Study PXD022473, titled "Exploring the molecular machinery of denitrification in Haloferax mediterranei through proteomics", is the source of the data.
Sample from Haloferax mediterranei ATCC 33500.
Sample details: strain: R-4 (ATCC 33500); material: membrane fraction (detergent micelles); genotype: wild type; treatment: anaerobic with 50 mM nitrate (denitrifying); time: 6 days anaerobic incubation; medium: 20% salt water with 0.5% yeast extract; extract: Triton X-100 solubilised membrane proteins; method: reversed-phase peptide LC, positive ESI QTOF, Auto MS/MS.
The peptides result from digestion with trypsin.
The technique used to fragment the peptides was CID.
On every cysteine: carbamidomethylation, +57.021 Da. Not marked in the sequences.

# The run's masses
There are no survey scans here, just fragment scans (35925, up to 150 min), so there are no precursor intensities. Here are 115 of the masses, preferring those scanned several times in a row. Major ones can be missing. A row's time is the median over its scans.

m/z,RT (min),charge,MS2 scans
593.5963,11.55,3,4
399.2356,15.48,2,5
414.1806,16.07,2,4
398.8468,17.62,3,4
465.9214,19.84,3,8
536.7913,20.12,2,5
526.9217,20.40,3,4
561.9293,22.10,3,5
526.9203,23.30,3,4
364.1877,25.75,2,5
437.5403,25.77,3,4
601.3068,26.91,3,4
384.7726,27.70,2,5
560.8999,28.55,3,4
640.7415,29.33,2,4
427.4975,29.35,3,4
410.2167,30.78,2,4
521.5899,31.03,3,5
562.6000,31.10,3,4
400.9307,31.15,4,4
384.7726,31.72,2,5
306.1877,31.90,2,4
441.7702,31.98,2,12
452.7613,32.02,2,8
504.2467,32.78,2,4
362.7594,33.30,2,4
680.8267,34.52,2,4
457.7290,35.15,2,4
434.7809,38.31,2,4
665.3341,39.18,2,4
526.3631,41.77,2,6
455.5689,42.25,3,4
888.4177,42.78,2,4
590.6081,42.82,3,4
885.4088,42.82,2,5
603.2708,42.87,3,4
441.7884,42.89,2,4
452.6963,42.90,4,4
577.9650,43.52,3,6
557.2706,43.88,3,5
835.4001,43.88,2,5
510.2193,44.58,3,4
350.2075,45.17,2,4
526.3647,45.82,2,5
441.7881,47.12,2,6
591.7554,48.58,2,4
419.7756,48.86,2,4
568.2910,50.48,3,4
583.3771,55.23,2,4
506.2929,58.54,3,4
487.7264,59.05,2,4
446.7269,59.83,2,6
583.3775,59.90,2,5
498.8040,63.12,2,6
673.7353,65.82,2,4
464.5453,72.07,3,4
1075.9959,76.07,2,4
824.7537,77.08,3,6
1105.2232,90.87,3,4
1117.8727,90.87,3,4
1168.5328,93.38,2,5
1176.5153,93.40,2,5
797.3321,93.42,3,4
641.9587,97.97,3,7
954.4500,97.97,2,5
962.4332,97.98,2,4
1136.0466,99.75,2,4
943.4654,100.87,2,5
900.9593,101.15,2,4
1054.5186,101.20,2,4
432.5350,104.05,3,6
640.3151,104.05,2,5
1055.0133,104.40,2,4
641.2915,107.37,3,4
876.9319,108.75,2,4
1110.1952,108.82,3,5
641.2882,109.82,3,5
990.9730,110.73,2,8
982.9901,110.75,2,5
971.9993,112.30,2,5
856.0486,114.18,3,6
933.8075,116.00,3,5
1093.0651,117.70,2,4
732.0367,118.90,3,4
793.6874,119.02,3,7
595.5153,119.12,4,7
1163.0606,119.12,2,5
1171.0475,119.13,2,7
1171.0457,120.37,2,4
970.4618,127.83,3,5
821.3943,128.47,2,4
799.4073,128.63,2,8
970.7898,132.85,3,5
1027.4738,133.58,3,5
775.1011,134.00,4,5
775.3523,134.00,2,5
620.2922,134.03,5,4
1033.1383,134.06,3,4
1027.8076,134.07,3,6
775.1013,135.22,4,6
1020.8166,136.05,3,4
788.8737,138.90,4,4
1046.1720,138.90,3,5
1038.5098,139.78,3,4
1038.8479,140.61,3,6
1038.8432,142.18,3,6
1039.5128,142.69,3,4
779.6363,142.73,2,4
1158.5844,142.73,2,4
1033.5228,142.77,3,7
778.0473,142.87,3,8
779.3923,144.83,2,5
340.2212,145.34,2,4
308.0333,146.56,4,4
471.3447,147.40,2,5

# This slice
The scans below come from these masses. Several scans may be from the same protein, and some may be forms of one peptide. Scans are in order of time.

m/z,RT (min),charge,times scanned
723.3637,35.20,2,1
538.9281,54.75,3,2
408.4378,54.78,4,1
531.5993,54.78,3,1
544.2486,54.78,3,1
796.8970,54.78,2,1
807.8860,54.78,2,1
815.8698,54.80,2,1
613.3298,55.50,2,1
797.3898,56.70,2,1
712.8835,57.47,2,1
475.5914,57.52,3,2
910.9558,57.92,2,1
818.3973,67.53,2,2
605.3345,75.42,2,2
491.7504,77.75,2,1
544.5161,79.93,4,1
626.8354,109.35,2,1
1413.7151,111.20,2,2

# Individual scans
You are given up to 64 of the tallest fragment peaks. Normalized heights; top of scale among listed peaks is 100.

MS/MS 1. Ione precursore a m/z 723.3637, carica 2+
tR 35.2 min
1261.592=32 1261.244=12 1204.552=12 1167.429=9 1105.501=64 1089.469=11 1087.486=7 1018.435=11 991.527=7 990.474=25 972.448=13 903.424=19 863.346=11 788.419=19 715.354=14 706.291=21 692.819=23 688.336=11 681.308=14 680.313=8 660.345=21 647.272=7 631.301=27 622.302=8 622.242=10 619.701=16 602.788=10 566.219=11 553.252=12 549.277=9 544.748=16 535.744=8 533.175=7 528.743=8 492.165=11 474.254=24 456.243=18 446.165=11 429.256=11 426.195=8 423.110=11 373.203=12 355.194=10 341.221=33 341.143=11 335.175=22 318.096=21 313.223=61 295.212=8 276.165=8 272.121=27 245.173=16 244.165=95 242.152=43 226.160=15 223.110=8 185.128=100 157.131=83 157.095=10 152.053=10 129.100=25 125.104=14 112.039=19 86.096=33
Interpreted peaks: 244.165 y2, 373.203 y3, 474.254 y4, 660.345 y6, 788.419 y7, 903.424 y8, 990.474 y9, 1105.501 y10, 553.252 y10 2+, 1204.552 y11, 602.788 y11 2+, 1261.592 y12, 631.301 y12 2+, 185.128 b2, 242.152 b3, 341.221 b4, 456.243 b5, 972.448 b10, 129.100 y1-H2O, 355.194 y3-H2O, 1087.486 y10-H2O, 544.748 y10-NH3 2+, 622.302 y12-H2O 2+, 157.131 a2, 313.223 a4, 157.095 int GV, 272.121 int GVD, 86.096 imm. L/I
Candidate peptides: {"AIGVDSDQSVTEPK": "99%"}

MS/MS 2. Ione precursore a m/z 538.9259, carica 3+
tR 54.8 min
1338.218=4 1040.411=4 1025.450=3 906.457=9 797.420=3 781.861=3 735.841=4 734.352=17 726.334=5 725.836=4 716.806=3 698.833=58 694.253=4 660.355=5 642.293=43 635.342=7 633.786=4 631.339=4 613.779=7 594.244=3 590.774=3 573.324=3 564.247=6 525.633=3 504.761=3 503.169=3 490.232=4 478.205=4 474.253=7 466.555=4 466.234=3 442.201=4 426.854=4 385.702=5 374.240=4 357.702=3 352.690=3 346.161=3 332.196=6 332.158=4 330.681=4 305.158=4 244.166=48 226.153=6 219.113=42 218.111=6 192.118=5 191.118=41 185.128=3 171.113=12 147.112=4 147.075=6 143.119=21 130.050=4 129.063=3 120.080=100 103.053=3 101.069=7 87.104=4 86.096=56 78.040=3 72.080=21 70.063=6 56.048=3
Relative to scan 1, the neutral mass is about 169.04 Da heavier. Shared peaks include that scan's y2, y4 and y6.
Interpreted peaks: 147.112 y1, 244.166 y2, 474.253 y4, 573.324 y5, 660.355 y6, 330.681 y6 2+, 564.247 y10 2+, 613.779 y11 2+, 642.293 y12 2+, 698.833 y13 2+, 734.352 y14 2+, 219.113 b2, 332.196 b3, 226.153 y2-H2O, 385.702 y7-H2O 2+, 725.836 y14-NH3 2+, 191.118 a2, 143.119 int IG-CO, 171.113 int IG, 185.128 int AI, 70.063 imm. P, 72.080 imm. V, 86.096 imm. L/I, 120.080 imm. F, 726.334 y14-NH3 2+ isotope
Candidate peptides: {"FAIGVDSDQSVTEPK, carrying a sodium ion in place of a proton (+21.982 Da) at an undetermined site": "90%"}

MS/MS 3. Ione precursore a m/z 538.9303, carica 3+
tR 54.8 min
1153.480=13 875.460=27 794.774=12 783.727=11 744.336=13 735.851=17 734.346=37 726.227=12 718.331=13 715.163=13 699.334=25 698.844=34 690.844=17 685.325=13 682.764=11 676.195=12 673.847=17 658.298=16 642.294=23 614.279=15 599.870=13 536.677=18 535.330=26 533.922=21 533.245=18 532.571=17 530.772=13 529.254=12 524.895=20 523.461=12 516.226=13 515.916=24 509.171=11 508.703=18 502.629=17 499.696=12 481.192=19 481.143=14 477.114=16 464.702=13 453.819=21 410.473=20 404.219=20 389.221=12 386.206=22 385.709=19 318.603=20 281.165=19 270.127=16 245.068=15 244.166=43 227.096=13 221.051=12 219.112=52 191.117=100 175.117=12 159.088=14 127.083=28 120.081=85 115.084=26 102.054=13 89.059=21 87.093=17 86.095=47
The same neutral mass and time as scan 2, whose b2, y2, y12 2+, y13 2+ and y14 2+ are here too. So it is probably the same peptide, although on its own this scan gives no match.
Interpreted peaks: no assignments
Candidate peptides: not identified

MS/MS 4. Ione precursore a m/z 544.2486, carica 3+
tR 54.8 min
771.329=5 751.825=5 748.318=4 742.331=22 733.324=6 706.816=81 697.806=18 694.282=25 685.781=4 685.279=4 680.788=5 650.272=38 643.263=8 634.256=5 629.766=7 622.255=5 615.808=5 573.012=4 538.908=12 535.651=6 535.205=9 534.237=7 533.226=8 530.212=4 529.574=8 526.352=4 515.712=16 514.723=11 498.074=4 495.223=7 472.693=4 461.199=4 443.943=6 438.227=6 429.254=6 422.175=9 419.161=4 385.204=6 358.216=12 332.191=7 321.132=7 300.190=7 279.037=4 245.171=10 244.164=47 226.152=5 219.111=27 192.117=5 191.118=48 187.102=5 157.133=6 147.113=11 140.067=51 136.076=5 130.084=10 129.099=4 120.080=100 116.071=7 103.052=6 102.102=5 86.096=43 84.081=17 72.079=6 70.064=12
Interpreted peaks: no assignments
Candidate peptides: not identified

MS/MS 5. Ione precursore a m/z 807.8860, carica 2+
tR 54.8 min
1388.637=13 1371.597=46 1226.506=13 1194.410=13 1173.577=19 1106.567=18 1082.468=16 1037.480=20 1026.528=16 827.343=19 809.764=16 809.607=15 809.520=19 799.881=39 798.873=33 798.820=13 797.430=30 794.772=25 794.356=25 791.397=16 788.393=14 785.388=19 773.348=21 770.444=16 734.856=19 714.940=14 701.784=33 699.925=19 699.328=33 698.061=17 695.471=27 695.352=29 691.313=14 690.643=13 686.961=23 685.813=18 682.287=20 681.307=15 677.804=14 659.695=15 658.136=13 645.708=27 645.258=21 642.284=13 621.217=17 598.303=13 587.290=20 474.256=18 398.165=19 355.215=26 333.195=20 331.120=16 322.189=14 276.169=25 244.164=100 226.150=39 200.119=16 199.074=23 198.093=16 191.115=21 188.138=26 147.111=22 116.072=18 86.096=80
Interpreted peaks: no assignments
Candidate peptides: unassigned

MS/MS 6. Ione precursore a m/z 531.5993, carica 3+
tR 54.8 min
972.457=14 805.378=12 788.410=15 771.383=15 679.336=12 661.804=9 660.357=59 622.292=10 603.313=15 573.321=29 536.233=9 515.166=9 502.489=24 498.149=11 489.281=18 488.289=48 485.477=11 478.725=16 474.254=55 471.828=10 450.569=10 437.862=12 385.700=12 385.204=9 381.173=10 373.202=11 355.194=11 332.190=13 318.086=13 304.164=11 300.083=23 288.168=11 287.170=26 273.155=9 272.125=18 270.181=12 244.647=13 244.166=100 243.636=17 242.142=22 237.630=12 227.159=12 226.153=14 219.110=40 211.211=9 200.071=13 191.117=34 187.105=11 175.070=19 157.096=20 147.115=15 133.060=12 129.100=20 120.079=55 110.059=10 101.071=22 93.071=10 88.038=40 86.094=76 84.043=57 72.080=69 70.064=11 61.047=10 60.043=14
Relative to scan 2, this peptide measures about 21.98 Da lighter. Shared peaks include scan 2's b2, y1, y2, y4, y5 and y6.
Interpreted peaks: 147.115 y1, 244.166 y2, 373.202 y3, 187.105 y3 2+, 474.254 y4, 237.630 y4 2+, 573.321 y5, 287.170 y5 2+, 660.357 y6, 788.410 y7, 219.110 b2, 488.289 b5, 603.313 b6, 805.378 b8, 226.153 y2-H2O, 355.194 y3-H2O, 771.383 y7-NH3, 385.700 y7-H2O 2+, 972.457 y9-H2O, 622.292 y12-H2O 2+, 679.336 y13-NH3 2+, 191.117 a2, 157.096 int GV, 270.181 int IGV, 272.125 int GVD, 385.204 int IGVD, 70.064 imm. P, 72.080 imm. V, 86.094 imm. L/I, 88.038 imm. D, 101.071 imm. Q, 120.079 imm. F
Candidate peptides: {"FAIGVDSDQSVTEPK": "99%"}

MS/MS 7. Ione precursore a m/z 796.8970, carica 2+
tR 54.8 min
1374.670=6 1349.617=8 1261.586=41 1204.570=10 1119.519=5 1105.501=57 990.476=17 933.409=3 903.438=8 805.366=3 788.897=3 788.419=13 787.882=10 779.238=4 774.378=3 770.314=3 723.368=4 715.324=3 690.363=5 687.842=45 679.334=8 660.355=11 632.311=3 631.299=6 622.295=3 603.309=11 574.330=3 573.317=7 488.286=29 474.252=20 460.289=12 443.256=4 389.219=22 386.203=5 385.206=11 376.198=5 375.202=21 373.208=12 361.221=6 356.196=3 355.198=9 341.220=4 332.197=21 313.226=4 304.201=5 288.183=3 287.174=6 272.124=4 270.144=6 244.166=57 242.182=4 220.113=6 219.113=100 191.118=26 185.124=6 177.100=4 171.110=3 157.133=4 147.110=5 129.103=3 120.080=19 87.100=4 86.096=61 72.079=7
The same neutral mass as scan 6, in a different charge state and at about the same time. Shared peaks include scan 6's b8, y1, y2, y3, y4, y5, y6 and y7.
Interpreted peaks: 147.110 y1, 244.166 y2, 373.208 y3, 474.252 y4, 573.317 y5, 660.355 y6, 788.419 y7, 903.438 y8, 990.476 y9, 1105.501 y10, 1204.570 y11, 1261.586 y12, 631.299 y12 2+, 1374.670 y13, 687.842 y13 2+, 723.368 y14 2+, 219.113 b2, 332.197 b3, 389.219 b4, 488.286 b5, 603.309 b6, 805.366 b8, 1119.519 b11, 1349.617 b13, 129.103 y1-H2O, 355.198 y3-H2O, 386.203 y7-NH3 2+, 622.295 y12-H2O 2+, 679.334 y13-NH3 2+, 191.118 a2, 304.201 a3, 361.221 a4, 460.289 a5, 787.882 parent-H2O 2+, 272.124 int GVD, 341.220 int AIGV, 385.206 int IGVD, 72.079 imm. V, 86.096 imm. L/I, 120.080 imm. F, 87.100 imm. L/I isotope
Candidate peptides: {"FAIGVDSDQSVTEPK": "99%"}

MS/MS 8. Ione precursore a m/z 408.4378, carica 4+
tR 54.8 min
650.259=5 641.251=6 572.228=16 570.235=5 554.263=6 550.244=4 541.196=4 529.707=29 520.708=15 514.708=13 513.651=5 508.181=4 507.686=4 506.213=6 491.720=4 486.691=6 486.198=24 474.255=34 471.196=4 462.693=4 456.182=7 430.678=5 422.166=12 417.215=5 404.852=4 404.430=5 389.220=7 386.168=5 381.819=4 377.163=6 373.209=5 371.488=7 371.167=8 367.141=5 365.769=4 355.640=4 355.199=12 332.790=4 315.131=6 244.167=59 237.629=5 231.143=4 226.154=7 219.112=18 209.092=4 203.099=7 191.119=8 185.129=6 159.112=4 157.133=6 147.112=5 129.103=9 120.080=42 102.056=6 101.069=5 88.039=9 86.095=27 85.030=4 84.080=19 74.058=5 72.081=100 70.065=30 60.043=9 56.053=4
Relative to scan 7, the neutral mass is about 37.94 Da heavier. Recurring here: scan 7's b2, b4, y1, y2, y3 and y4.
Interpreted peaks: 147.112 y1, 244.167 y2, 373.209 y3, 474.255 y4, 237.629 y4 2+, 471.196 y8 2+, 514.708 y9 2+, 572.228 y10 2+, 219.112 b2, 389.220 b4, 129.103 y1-H2O, 226.154 y2-H2O, 355.199 y3-H2O, 462.693 y8-NH3 2+, 191.119 a2, 157.133 int AI-CO, 185.129 int AI, 60.043 imm. S, 70.065 imm. P, 72.081 imm. V, 84.080 imm. K-NH3, 86.095 imm. L/I, 88.039 imm. D, 102.056 imm. E, 120.080 imm. F
Candidate peptides: {"FAIGVDSDQSVTEPK with a calcium ion in place of two protons (+37.947 Da); the site is not settled": "90%"}

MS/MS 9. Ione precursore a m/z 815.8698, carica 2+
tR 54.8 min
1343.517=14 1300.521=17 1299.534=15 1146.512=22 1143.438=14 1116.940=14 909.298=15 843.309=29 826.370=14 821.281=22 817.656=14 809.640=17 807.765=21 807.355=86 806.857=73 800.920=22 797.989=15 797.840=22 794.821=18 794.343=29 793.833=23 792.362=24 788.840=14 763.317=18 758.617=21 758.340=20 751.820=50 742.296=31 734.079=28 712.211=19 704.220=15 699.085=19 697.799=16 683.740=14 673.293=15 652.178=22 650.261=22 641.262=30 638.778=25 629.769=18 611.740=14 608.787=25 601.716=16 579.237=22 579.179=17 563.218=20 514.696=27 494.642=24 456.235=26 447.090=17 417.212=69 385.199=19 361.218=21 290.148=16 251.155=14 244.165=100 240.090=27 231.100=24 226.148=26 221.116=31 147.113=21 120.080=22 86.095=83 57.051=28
Interpreted peaks: 147.113 y1, 244.165 y2, 1143.438 y10, 1299.534 y12, 650.261 y12 2+, 843.309 b8, 456.235 y4-H2O, 563.218 y10-H2O 2+, 641.262 y12-H2O 2+, 697.799 y13-H2O 2+, 806.857 parent-H2O 2+, 807.355 parent-NH3 2+, 86.095 imm. L/I, 120.080 imm. F
Candidate peptides: {"FAIGVDSDQSVTEPK, carrying a calcium ion in place of two protons (+37.947 Da) at an undetermined site": "25%"}

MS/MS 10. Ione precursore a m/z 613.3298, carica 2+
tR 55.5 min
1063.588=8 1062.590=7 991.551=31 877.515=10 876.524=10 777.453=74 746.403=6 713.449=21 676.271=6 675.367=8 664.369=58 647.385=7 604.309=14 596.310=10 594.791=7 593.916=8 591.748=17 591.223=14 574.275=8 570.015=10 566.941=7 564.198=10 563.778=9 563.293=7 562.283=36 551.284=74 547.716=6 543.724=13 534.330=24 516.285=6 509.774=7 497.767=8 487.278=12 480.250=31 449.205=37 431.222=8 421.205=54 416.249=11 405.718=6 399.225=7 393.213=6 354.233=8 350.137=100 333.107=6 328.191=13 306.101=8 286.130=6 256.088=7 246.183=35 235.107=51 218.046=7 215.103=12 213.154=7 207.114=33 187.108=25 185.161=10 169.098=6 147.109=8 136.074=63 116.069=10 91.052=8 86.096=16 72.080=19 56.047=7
Interpreted peaks: 246.183 y2, 393.213 y3, 480.250 y4, 551.284 y5, 664.369 y6, 777.453 y7, 876.524 y8, 991.551 y9, 1062.590 y10, 235.107 b2, 350.137 b3, 449.205 b4, 562.283 b5, 675.367 b6, 746.403 b7, 416.249 y4-CH4SO, 487.278 y9-H2O 2+, 207.114 a2, 421.205 a4, 187.108 int DV-CO, 215.103 int DV, 399.225 int ADVI, 72.080 imm. V, 86.096 imm. L/I, 136.074 imm. Y, 1063.588 y10 isotope
Candidate peptides: {"YADVILASM(ox)VK": "99%"}

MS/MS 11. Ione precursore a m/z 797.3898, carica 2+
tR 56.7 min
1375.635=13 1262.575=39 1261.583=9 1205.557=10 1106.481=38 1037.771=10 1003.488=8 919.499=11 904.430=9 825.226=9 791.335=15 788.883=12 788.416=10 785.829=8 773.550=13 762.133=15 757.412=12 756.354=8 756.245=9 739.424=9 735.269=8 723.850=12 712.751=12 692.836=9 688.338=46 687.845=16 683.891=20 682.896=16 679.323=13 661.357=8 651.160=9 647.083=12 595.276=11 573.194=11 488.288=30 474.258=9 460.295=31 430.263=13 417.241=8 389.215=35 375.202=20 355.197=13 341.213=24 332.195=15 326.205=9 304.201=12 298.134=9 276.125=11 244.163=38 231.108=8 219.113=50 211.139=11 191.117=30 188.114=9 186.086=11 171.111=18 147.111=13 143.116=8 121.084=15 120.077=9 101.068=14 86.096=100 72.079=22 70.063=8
Compared with scan 7, this peptide measures about 0.99 Da heavier. Recurring here: that scan's b2, b3, b4, b5, y1, y2 and y4. Moved by the same mass: scan 7's y8 to 904.430, y10 to 1106.481, y11 to 1205.557, y12 to 1262.575, y13 to 1375.635.
Interpreted peaks: 147.111 y1, 244.163 y2, 474.258 y4, 904.430 y8, 1106.481 y10, 1205.557 y11, 1262.575 y12, 1375.635 y13, 688.338 y13 2+, 723.850 y14 2+, 219.113 b2, 332.195 b3, 389.215 b4, 488.288 b5, 355.197 y3-H2O, 679.323 y13-H2O 2+, 191.117 a2, 304.201 a3, 788.883 parent-NH3 2+, 171.111 int IG, 70.063 imm. P, 72.079 imm. V, 86.096 imm. L/I
Candidate peptides: {"FAIGVDSDQ(deam)SVTEPK": "65%"}

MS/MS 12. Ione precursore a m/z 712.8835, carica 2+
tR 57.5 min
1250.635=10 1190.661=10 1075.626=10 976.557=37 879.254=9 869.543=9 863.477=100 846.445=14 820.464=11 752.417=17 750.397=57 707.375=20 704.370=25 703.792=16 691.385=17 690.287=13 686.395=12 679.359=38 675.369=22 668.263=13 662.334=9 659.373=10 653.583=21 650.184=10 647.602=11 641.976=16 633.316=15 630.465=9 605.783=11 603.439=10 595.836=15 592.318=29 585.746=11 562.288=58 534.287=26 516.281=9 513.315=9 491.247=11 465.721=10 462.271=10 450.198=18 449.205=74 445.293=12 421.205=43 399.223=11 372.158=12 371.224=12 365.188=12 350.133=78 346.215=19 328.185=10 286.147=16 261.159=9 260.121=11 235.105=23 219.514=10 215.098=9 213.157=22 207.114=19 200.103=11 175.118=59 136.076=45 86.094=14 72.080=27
Relative to scan 10, this peptide measures about 199.11 Da heavier. Shared peaks include scan 10's b2, b3, b4, b5 and b6. Moved by the same mass: that scan's y2 to 445.293 (y3 here), y3 to 592.318 (y4 here), y4 to 679.359 (y5 here), y5 to 750.397 (y6 here), y6 to 863.477 (y7 here).
Interpreted peaks: 175.118 y1, 346.215 y2, 445.293 y3, 592.318 y4, 679.359 y5, 750.397 y6, 863.477 y7, 976.557 y8, 1075.626 y9, 1190.661 y10, 595.836 y10 2+, 235.105 b2, 350.133 b3, 449.205 b4, 562.288 b5, 675.369 b6, 1250.635 b11, 662.334 y5-NH3, 686.395 y6-CH4SO, 846.445 y7-NH3, 207.114 a2, 421.205 a4, 534.287 a5, 704.370 parent-NH3 2+, 213.157 int VI, 328.185 int DVI, 399.223 int ADVI, 72.080 imm. V, 86.094 imm. L/I, 136.076 imm. Y
Candidate peptides: {"YADVILASM(ox)VK(carb)R": "90%"}

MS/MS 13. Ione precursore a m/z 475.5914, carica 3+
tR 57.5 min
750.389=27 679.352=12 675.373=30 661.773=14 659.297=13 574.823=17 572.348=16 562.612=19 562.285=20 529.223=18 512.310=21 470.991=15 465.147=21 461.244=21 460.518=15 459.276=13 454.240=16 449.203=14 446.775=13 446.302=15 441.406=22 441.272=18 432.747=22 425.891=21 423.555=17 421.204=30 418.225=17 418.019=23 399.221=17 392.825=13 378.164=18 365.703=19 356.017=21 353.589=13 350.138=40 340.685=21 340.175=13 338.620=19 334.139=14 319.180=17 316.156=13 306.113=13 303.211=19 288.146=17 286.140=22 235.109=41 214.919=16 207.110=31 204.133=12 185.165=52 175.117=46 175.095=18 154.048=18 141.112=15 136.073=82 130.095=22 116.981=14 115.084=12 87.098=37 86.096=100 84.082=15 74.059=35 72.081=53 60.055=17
Same neutral mass as scan 12, in a different charge state and at about the same time. The peaks in common include scan 12's b2, b3, b4, b5, b6, y1, y5 and y6.
Interpreted peaks: 175.117 y1, 679.352 y5, 750.389 y6, 235.109 b2, 350.138 b3, 449.203 b4, 562.285 b5, 675.373 b6, 207.110 a2, 286.140 int ADV, 306.113 int ASM(ox), 399.221 int ADVI, 441.272 int DVIL, 72.081 imm. V, 86.096 imm. L/I, 136.073 imm. Y
Candidate peptides: {"YADVILASM(ox)VK(carb)R": "90%"}

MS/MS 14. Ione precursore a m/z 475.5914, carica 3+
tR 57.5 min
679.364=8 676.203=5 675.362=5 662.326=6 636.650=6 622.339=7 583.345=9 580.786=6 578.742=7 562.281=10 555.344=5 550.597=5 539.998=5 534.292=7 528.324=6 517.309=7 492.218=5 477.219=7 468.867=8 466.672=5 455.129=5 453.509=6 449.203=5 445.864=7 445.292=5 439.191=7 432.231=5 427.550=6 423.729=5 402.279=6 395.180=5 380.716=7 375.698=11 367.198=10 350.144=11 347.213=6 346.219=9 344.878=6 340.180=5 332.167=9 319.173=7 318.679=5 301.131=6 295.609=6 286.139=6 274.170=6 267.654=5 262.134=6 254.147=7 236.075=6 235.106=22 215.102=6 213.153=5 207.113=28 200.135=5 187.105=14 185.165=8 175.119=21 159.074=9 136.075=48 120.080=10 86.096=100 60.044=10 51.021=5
Same precursor as scan 13 and at about the same time. The peaks in common include scan 13's b2, b4, b5, b6, y1 and y5.
Interpreted peaks: 175.119 y1, 346.219 y2, 445.292 y3, 679.364 y5, 340.180 y5 2+, 375.698 y6 2+, 235.106 b2, 449.203 b4, 562.281 b5, 675.362 b6, 528.324 y4-CH4SO, 662.326 y5-NH3, 423.729 y7-NH3 2+, 622.339 y11-H2O 2+, 207.113 a2, 534.292 a5, 215.102 int DV, 286.139 int ADV, 60.044 imm. S, 86.096 imm. L/I, 136.075 imm. Y
Candidate peptides: {"YADVILASM(ox)VK(carb)R": "90%"}

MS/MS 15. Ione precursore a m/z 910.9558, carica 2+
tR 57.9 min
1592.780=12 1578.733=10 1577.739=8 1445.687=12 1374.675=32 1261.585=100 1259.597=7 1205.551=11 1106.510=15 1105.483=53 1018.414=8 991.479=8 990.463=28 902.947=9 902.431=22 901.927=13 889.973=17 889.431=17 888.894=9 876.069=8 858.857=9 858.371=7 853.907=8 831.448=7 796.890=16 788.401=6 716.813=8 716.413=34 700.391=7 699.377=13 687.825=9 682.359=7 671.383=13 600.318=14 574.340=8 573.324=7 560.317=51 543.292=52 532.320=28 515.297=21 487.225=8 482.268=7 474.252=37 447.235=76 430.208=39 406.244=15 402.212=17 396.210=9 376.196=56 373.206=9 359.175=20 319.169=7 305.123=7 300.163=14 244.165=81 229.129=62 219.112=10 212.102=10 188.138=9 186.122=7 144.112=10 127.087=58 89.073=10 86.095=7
Against scan 7, this peptide measures about 228.12 Da heavier. The peaks in common include that scan's y3, y4, y5, y7, y9, y10, y12 and y13. Shifted by that mass: scan 7's b2 to 447.235 (b4 here), b3 to 560.317 (b5 here), b5 to 716.413 (b7 here), b13 to 1577.739 (b15 here).
Interpreted peaks: 244.165 y2, 373.206 y3, 474.252 y4, 573.324 y5, 788.401 y7, 990.463 y9, 1105.483 y10, 1261.585 y12, 1374.675 y13, 1445.687 y14, 1592.780 y15, 796.890 y15 2+, 229.129 b2, 376.196 b3, 447.235 b4, 560.317 b5, 716.413 b7, 831.448 b8, 1577.739 b15, 487.225 y9-NH3 2+, 212.102 b2-NH3, 359.175 b3-NH3, 430.208 b4-NH3, 543.292 b5-NH3, 600.318 b6-NH3, 699.377 b7-NH3, 532.320 a5, 902.431 parent-NH3 2+, 219.112 int FA, 86.095 imm. L/I, 1578.733 b15 isotope
Candidate peptides: {"GK(carb)FAIGVDSDQSVTEPK": "50%", "(carb)-GKFAIGVDSDQSVTEPK": "35%"}
The fragments leave the site open.

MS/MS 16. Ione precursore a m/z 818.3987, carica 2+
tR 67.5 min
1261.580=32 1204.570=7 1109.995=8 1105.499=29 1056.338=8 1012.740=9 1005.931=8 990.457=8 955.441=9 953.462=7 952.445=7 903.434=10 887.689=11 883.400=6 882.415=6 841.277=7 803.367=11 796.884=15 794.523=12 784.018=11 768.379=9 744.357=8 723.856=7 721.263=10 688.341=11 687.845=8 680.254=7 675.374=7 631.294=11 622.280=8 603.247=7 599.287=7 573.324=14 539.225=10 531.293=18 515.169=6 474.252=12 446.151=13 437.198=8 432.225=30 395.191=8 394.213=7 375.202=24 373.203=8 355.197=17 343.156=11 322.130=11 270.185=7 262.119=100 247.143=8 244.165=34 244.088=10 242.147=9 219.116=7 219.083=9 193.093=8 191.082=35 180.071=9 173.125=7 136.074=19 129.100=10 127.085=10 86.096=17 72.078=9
Relative to scan 7, the neutral mass is about 43.00 Da heavier. The peaks in common include that scan's y5, y8, y9, y10, y11, y12, y12 2+ and y13 2+. Moved by the same mass: that scan's b2 to 262.119, b3 to 375.202, b4 to 432.225, b5 to 531.293.
Interpreted peaks: 244.165 y2, 373.203 y3, 474.252 y4, 573.324 y5, 903.434 y8, 990.457 y9, 1105.499 y10, 1204.570 y11, 1261.580 y12, 631.294 y12 2+, 687.845 y13 2+, 191.082 b1, 262.119 b2, 375.202 b3, 432.225 b4, 531.293 b5, 355.197 y3-H2O, 242.147 int AIG, 446.151 int DSDQ, 72.078 imm. V, 86.096 imm. L/I, 688.341 y13 2+ isotope
Candidate peptides: {"(carb)-FAIGVDSDQSVTEPK": "90%"}

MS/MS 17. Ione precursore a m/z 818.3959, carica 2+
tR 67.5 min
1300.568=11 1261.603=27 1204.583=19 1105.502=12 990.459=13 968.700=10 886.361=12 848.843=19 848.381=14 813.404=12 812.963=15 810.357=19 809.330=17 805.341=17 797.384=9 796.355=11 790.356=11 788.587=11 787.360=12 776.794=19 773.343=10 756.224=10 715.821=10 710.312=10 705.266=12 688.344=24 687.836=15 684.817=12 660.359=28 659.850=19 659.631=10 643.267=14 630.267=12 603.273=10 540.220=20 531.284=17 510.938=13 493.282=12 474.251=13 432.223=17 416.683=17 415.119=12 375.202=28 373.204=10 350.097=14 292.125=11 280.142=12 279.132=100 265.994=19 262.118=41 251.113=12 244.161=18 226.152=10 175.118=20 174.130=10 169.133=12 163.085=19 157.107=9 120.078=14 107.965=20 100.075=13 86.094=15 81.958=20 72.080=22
Same precursor as scan 16 and at about the same time. Recurring here: that scan's y2, y3, y4, y9, y10, y11, y12 and y13 2+.
Interpreted peaks: 244.161 y2, 373.204 y3, 474.251 y4, 660.359 y6, 990.459 y9, 1105.502 y10, 1204.583 y11, 1261.603 y12, 687.836 y13 2+, 262.118 b2, 375.202 b3, 432.223 b4, 531.284 b5, 848.381 b8, 226.152 y2-H2O, 163.085 a1, 72.080 imm. V, 86.094 imm. L/I, 120.078 imm. F, 688.344 y13 2+ isotope
Candidate peptides: {"(carb)-FAIGVDSDQSVTEPK": "85%"}

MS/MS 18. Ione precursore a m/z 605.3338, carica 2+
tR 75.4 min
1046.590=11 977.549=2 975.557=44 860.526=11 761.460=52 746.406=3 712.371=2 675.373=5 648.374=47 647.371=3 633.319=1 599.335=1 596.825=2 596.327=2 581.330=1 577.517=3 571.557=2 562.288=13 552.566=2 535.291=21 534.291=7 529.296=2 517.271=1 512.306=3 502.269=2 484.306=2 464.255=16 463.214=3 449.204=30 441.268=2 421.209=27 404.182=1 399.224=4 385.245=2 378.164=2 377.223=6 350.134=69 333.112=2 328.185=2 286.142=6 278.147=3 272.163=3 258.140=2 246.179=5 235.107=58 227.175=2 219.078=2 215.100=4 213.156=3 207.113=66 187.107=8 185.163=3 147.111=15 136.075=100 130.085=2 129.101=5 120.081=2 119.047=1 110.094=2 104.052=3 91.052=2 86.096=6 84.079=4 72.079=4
Against scan 10, this peptide measures about 15.99 Da lighter. The peaks in common include that scan's b2, b3, b4, b5, b6, b7 and y2. Shifted by that mass: scan 10's y3 to 377.223, y4 to 464.255, y5 to 535.291, y6 to 648.374, y7 to 761.460.
Interpreted peaks: 147.111 y1, 246.179 y2, 377.223 y3, 464.255 y4, 535.291 y5, 648.374 y6, 761.460 y7, 860.526 y8, 975.557 y9, 1046.590 y10, 235.107 b2, 350.134 b3, 449.204 b4, 562.288 b5, 675.373 b6, 746.406 b7, 129.101 y1-H2O, 130.085 y1-NH3, 517.271 y5-H2O, 207.113 a2, 421.209 a4, 534.291 a5, 596.327 parent-H2O 2+, 596.825 parent-NH3 2+, 219.078 int SM, 227.175 int IL, 272.163 int LAS, 286.142 int ADV, 328.185 int DVI, 385.245 int ILAS, 399.224 int ADVI, 441.268 int DVIL, 72.079 imm. V, 86.096 imm. L/I, 104.052 imm. M, 136.075 imm. Y
Candidate peptides: {"YADVILASMVK": "99%"}

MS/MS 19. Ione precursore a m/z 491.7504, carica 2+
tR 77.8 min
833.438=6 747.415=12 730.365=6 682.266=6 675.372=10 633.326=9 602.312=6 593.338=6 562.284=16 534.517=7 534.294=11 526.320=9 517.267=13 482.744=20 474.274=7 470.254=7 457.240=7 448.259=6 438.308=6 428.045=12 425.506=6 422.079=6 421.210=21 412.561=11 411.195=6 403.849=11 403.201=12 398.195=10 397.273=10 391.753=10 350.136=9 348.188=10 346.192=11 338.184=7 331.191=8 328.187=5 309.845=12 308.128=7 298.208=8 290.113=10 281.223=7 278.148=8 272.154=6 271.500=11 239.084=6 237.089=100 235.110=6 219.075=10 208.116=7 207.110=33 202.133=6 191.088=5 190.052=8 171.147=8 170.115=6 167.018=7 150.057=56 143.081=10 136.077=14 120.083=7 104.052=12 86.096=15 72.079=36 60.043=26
Against scan 18, this peptide measures about 227.17 Da lighter. Shared peaks include that scan's b2, b3, b5 and b6. Shifted by that mass: that scan's y3 to 150.057 (y1 here), y4 to 237.089 (y2 here), y5 to 308.128 (y3 here), y6 to 421.210 (y4 here), y7 to 534.294 (y5 here).
Interpreted peaks: 150.057 y1, 237.089 y2, 308.128 y3, 421.210 y4, 534.294 y5, 235.110 b2, 350.136 b3, 562.284 b5, 675.372 b6, 833.438 b8, 219.075 y2-H2O, 290.113 y3-H2O, 403.201 y4-H2O, 207.110 a2, 482.744 parent-H2O 2+, 328.187 int DVI, 72.079 imm. V, 86.096 imm. L/I, 104.052 imm. M, 136.077 imm. Y
Candidate peptides: {"YADVILASM": "99%"}

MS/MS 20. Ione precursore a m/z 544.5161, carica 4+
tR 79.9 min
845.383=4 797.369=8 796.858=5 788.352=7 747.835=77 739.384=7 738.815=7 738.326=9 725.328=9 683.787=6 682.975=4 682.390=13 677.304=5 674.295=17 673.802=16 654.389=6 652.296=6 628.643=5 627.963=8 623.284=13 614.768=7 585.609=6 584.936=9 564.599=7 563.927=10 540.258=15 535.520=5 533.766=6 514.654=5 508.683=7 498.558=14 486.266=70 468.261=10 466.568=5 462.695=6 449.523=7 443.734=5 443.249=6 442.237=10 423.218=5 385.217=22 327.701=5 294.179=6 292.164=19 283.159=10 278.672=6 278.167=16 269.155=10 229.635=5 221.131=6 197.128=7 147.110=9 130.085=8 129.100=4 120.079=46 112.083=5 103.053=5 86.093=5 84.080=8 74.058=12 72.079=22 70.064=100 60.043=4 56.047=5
Interpreted peaks: 294.179 y2, 423.218 y3, 623.284 y11 2+, 673.802 y12 2+, 796.858 y14 2+, 845.383 y15 2+, 385.217 b3, 486.266 b4, 292.164 b5 2+, 682.390 b6, 129.100 y1-H2O, 130.085 y1-NH3, 614.768 y11-NH3 2+, 738.326 y13-H2O 2+, 738.815 y13-NH3 2+, 788.352 y14-NH3 2+, 120.079 b2-NH3 2+, 468.261 b4-H2O, 283.159 b5-H2O 2+, 654.389 a6, 540.258 parent-NH3 4+, 197.128 int PV, 60.043 imm. S, 70.064 imm. P, 72.079 imm. V, 84.080 imm. K-NH3
Candidate peptides: {"RVETPVFTSVGNVVNDEFK, carrying a calcium ion in place of two protons (+37.947 Da) at an undetermined site": "40%"}

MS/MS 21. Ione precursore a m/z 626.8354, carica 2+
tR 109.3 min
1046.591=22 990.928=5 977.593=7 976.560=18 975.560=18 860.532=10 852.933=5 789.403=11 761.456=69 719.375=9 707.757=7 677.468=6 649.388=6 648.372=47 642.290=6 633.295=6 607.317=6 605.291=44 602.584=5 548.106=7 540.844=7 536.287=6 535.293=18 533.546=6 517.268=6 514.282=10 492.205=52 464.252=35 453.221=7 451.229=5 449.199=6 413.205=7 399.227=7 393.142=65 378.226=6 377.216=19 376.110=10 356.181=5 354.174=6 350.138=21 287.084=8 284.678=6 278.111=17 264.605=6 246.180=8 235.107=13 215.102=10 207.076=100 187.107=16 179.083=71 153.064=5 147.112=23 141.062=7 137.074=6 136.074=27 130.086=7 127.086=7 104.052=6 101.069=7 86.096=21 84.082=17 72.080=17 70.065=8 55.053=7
Against scan 18, the neutral mass is about 43.00 Da heavier. The peaks in common include scan 18's y3, y4, y5, y6, y7, y8, y9 and y10. Moved by the same mass: that scan's b2 to 278.111, b3 to 393.142, b4 to 492.205, b5 to 605.291, b7 to 789.403.
Interpreted peaks: 147.112 y1, 246.180 y2, 377.216 y3, 464.252 y4, 535.293 y5, 648.372 y6, 761.456 y7, 860.532 y8, 975.560 y9, 1046.591 y10, 207.076 b1, 278.111 b2, 393.142 b3, 492.205 b4, 605.291 b5, 789.403 b7, 130.086 y1-NH3, 179.083 a1, 187.107 int DV-CO, 215.102 int DV, 72.080 imm. V, 84.082 imm. K-NH3, 86.096 imm. L/I, 104.052 imm. M, 136.074 imm. Y, 976.560 y9 isotope
Candidate peptides: {"(carb)-YADVILASMVK": "90%"}

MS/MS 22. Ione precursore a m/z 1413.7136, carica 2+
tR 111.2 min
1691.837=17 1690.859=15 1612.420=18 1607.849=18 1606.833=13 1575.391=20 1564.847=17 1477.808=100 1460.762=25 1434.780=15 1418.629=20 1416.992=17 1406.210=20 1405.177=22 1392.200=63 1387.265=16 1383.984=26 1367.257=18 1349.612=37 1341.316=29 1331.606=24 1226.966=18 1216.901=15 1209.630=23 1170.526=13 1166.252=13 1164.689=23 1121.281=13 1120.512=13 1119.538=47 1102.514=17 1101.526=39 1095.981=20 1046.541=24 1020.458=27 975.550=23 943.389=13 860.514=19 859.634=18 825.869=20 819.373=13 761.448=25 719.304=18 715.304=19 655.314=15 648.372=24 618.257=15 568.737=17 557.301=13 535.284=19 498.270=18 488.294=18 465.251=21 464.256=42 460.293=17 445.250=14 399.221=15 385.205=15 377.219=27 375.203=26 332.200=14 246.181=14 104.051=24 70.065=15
Compared with scan 21, the neutral mass is about 1573.76 Da heavier. Shared peaks include scan 21's y2, y3, y4, y5, y6, y7, y8 and y9.
Interpreted peaks: 246.181 y2, 377.219 y3, 464.256 y4, 535.284 y5, 648.372 y6, 761.448 y7, 860.514 y8, 975.550 y9, 1477.808 y13, 1606.833 y14, 332.200 b3, 488.294 b5, 1020.458 b10, 1119.538 b11, 1349.612 b13, 1460.762 y13-NH3, 1690.859 y15-NH3, 1101.526 b11-H2O, 1102.514 b11-NH3, 1331.606 b13-H2O, 460.293 a5, 1405.177 parent-NH3 2+, 385.205 int IGVD, 399.221 int ADVI, 70.065 imm. P, 104.051 imm. M, 1607.849 y14 isotope
Candidate peptides: {"FAIGVDSDQSVTEPK(carb)YADVILASMVK": "90%"}

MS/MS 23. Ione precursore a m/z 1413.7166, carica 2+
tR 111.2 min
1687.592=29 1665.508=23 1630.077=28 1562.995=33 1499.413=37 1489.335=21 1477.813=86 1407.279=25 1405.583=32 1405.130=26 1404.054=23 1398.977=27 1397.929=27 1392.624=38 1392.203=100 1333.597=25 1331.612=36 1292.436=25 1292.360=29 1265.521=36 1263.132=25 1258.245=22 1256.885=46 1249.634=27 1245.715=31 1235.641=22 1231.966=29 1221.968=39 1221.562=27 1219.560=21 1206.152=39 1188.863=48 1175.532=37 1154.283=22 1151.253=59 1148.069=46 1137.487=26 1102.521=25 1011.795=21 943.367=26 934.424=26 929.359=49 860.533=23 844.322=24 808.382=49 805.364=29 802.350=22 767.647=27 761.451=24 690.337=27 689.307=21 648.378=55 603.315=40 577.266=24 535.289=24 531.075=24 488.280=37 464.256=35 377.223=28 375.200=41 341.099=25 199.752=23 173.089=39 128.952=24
Interpreted peaks: no assignments
Candidate peptides: none found

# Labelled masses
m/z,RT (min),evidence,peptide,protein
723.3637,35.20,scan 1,AIGVDSDQSVTEPK,ABC transporter (I3R4M5)
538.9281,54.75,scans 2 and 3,"FAIGVDSDQSVTEPK, carrying a sodium ion in place of a proton (+21.982 Da) at an undetermined site",ABC transporter (I3R4M5)
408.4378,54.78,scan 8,FAIGVDSDQSVTEPK + a calcium ion in place of two protons (+37.947 Da) (site open),ABC transporter (I3R4M5)
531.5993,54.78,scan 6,FAIGVDSDQSVTEPK,ABC transporter (I3R4M5)
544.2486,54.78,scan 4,unknown,-
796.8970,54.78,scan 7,FAIGVDSDQSVTEPK,ABC transporter (I3R4M5)
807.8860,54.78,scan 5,unknown,-
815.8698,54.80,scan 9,FAIGVDSDQSVTEPK with a calcium ion in place of two protons (+37.947 Da); the site is not settled (only a guess),"ABC transporter (I3R4M5), if the peptide is right"
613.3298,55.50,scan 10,YADVILASM(ox)VK,ABC transporter (I3R4M5)
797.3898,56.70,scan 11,FAIGVDSDQ(deam)SVTEPK (uncertain),"ABC transporter (I3R4M5), if the peptide is right"
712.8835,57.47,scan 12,YADVILASM(ox)VK(carb)R,ABC transporter (I3R4M5)
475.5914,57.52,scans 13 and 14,YADVILASM(ox)VK(carb)R,ABC transporter (I3R4M5)
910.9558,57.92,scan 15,GK(carb)FAIGVDSDQSVTEPK (site uncertain),ABC transporter (I3R4M5)
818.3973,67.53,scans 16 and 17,(carb)-FAIGVDSDQSVTEPK,ABC transporter (I3R4M5)
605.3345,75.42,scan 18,YADVILASMVK,ABC transporter (I3R4M5)
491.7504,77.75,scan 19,YADVILASM,ABC transporter (I3R4M5)
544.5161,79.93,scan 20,"RVETPVFTSVGNVVNDEFK plus a calcium ion in place of two protons (+37.947 Da), site not determined (only a guess)","ABC transporter (I3R4M5), if the peptide is right"
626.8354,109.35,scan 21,(carb)-YADVILASMVK,ABC transporter (I3R4M5)
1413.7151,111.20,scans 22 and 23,FAIGVDSDQSVTEPK(carb)YADVILASMVK,ABC transporter (I3R4M5)

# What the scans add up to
- Scans 1, 2, 6, 7, 8, 10, 12, 13, 14, 15, 16, 17, 18, 19, 21 and 22: 7 peptides of ABC transporter (HFX_1477, I3R4M5). These scans cover residues 275-303 of its 374 residues. Scans 9, 11 and 20 may belong here too.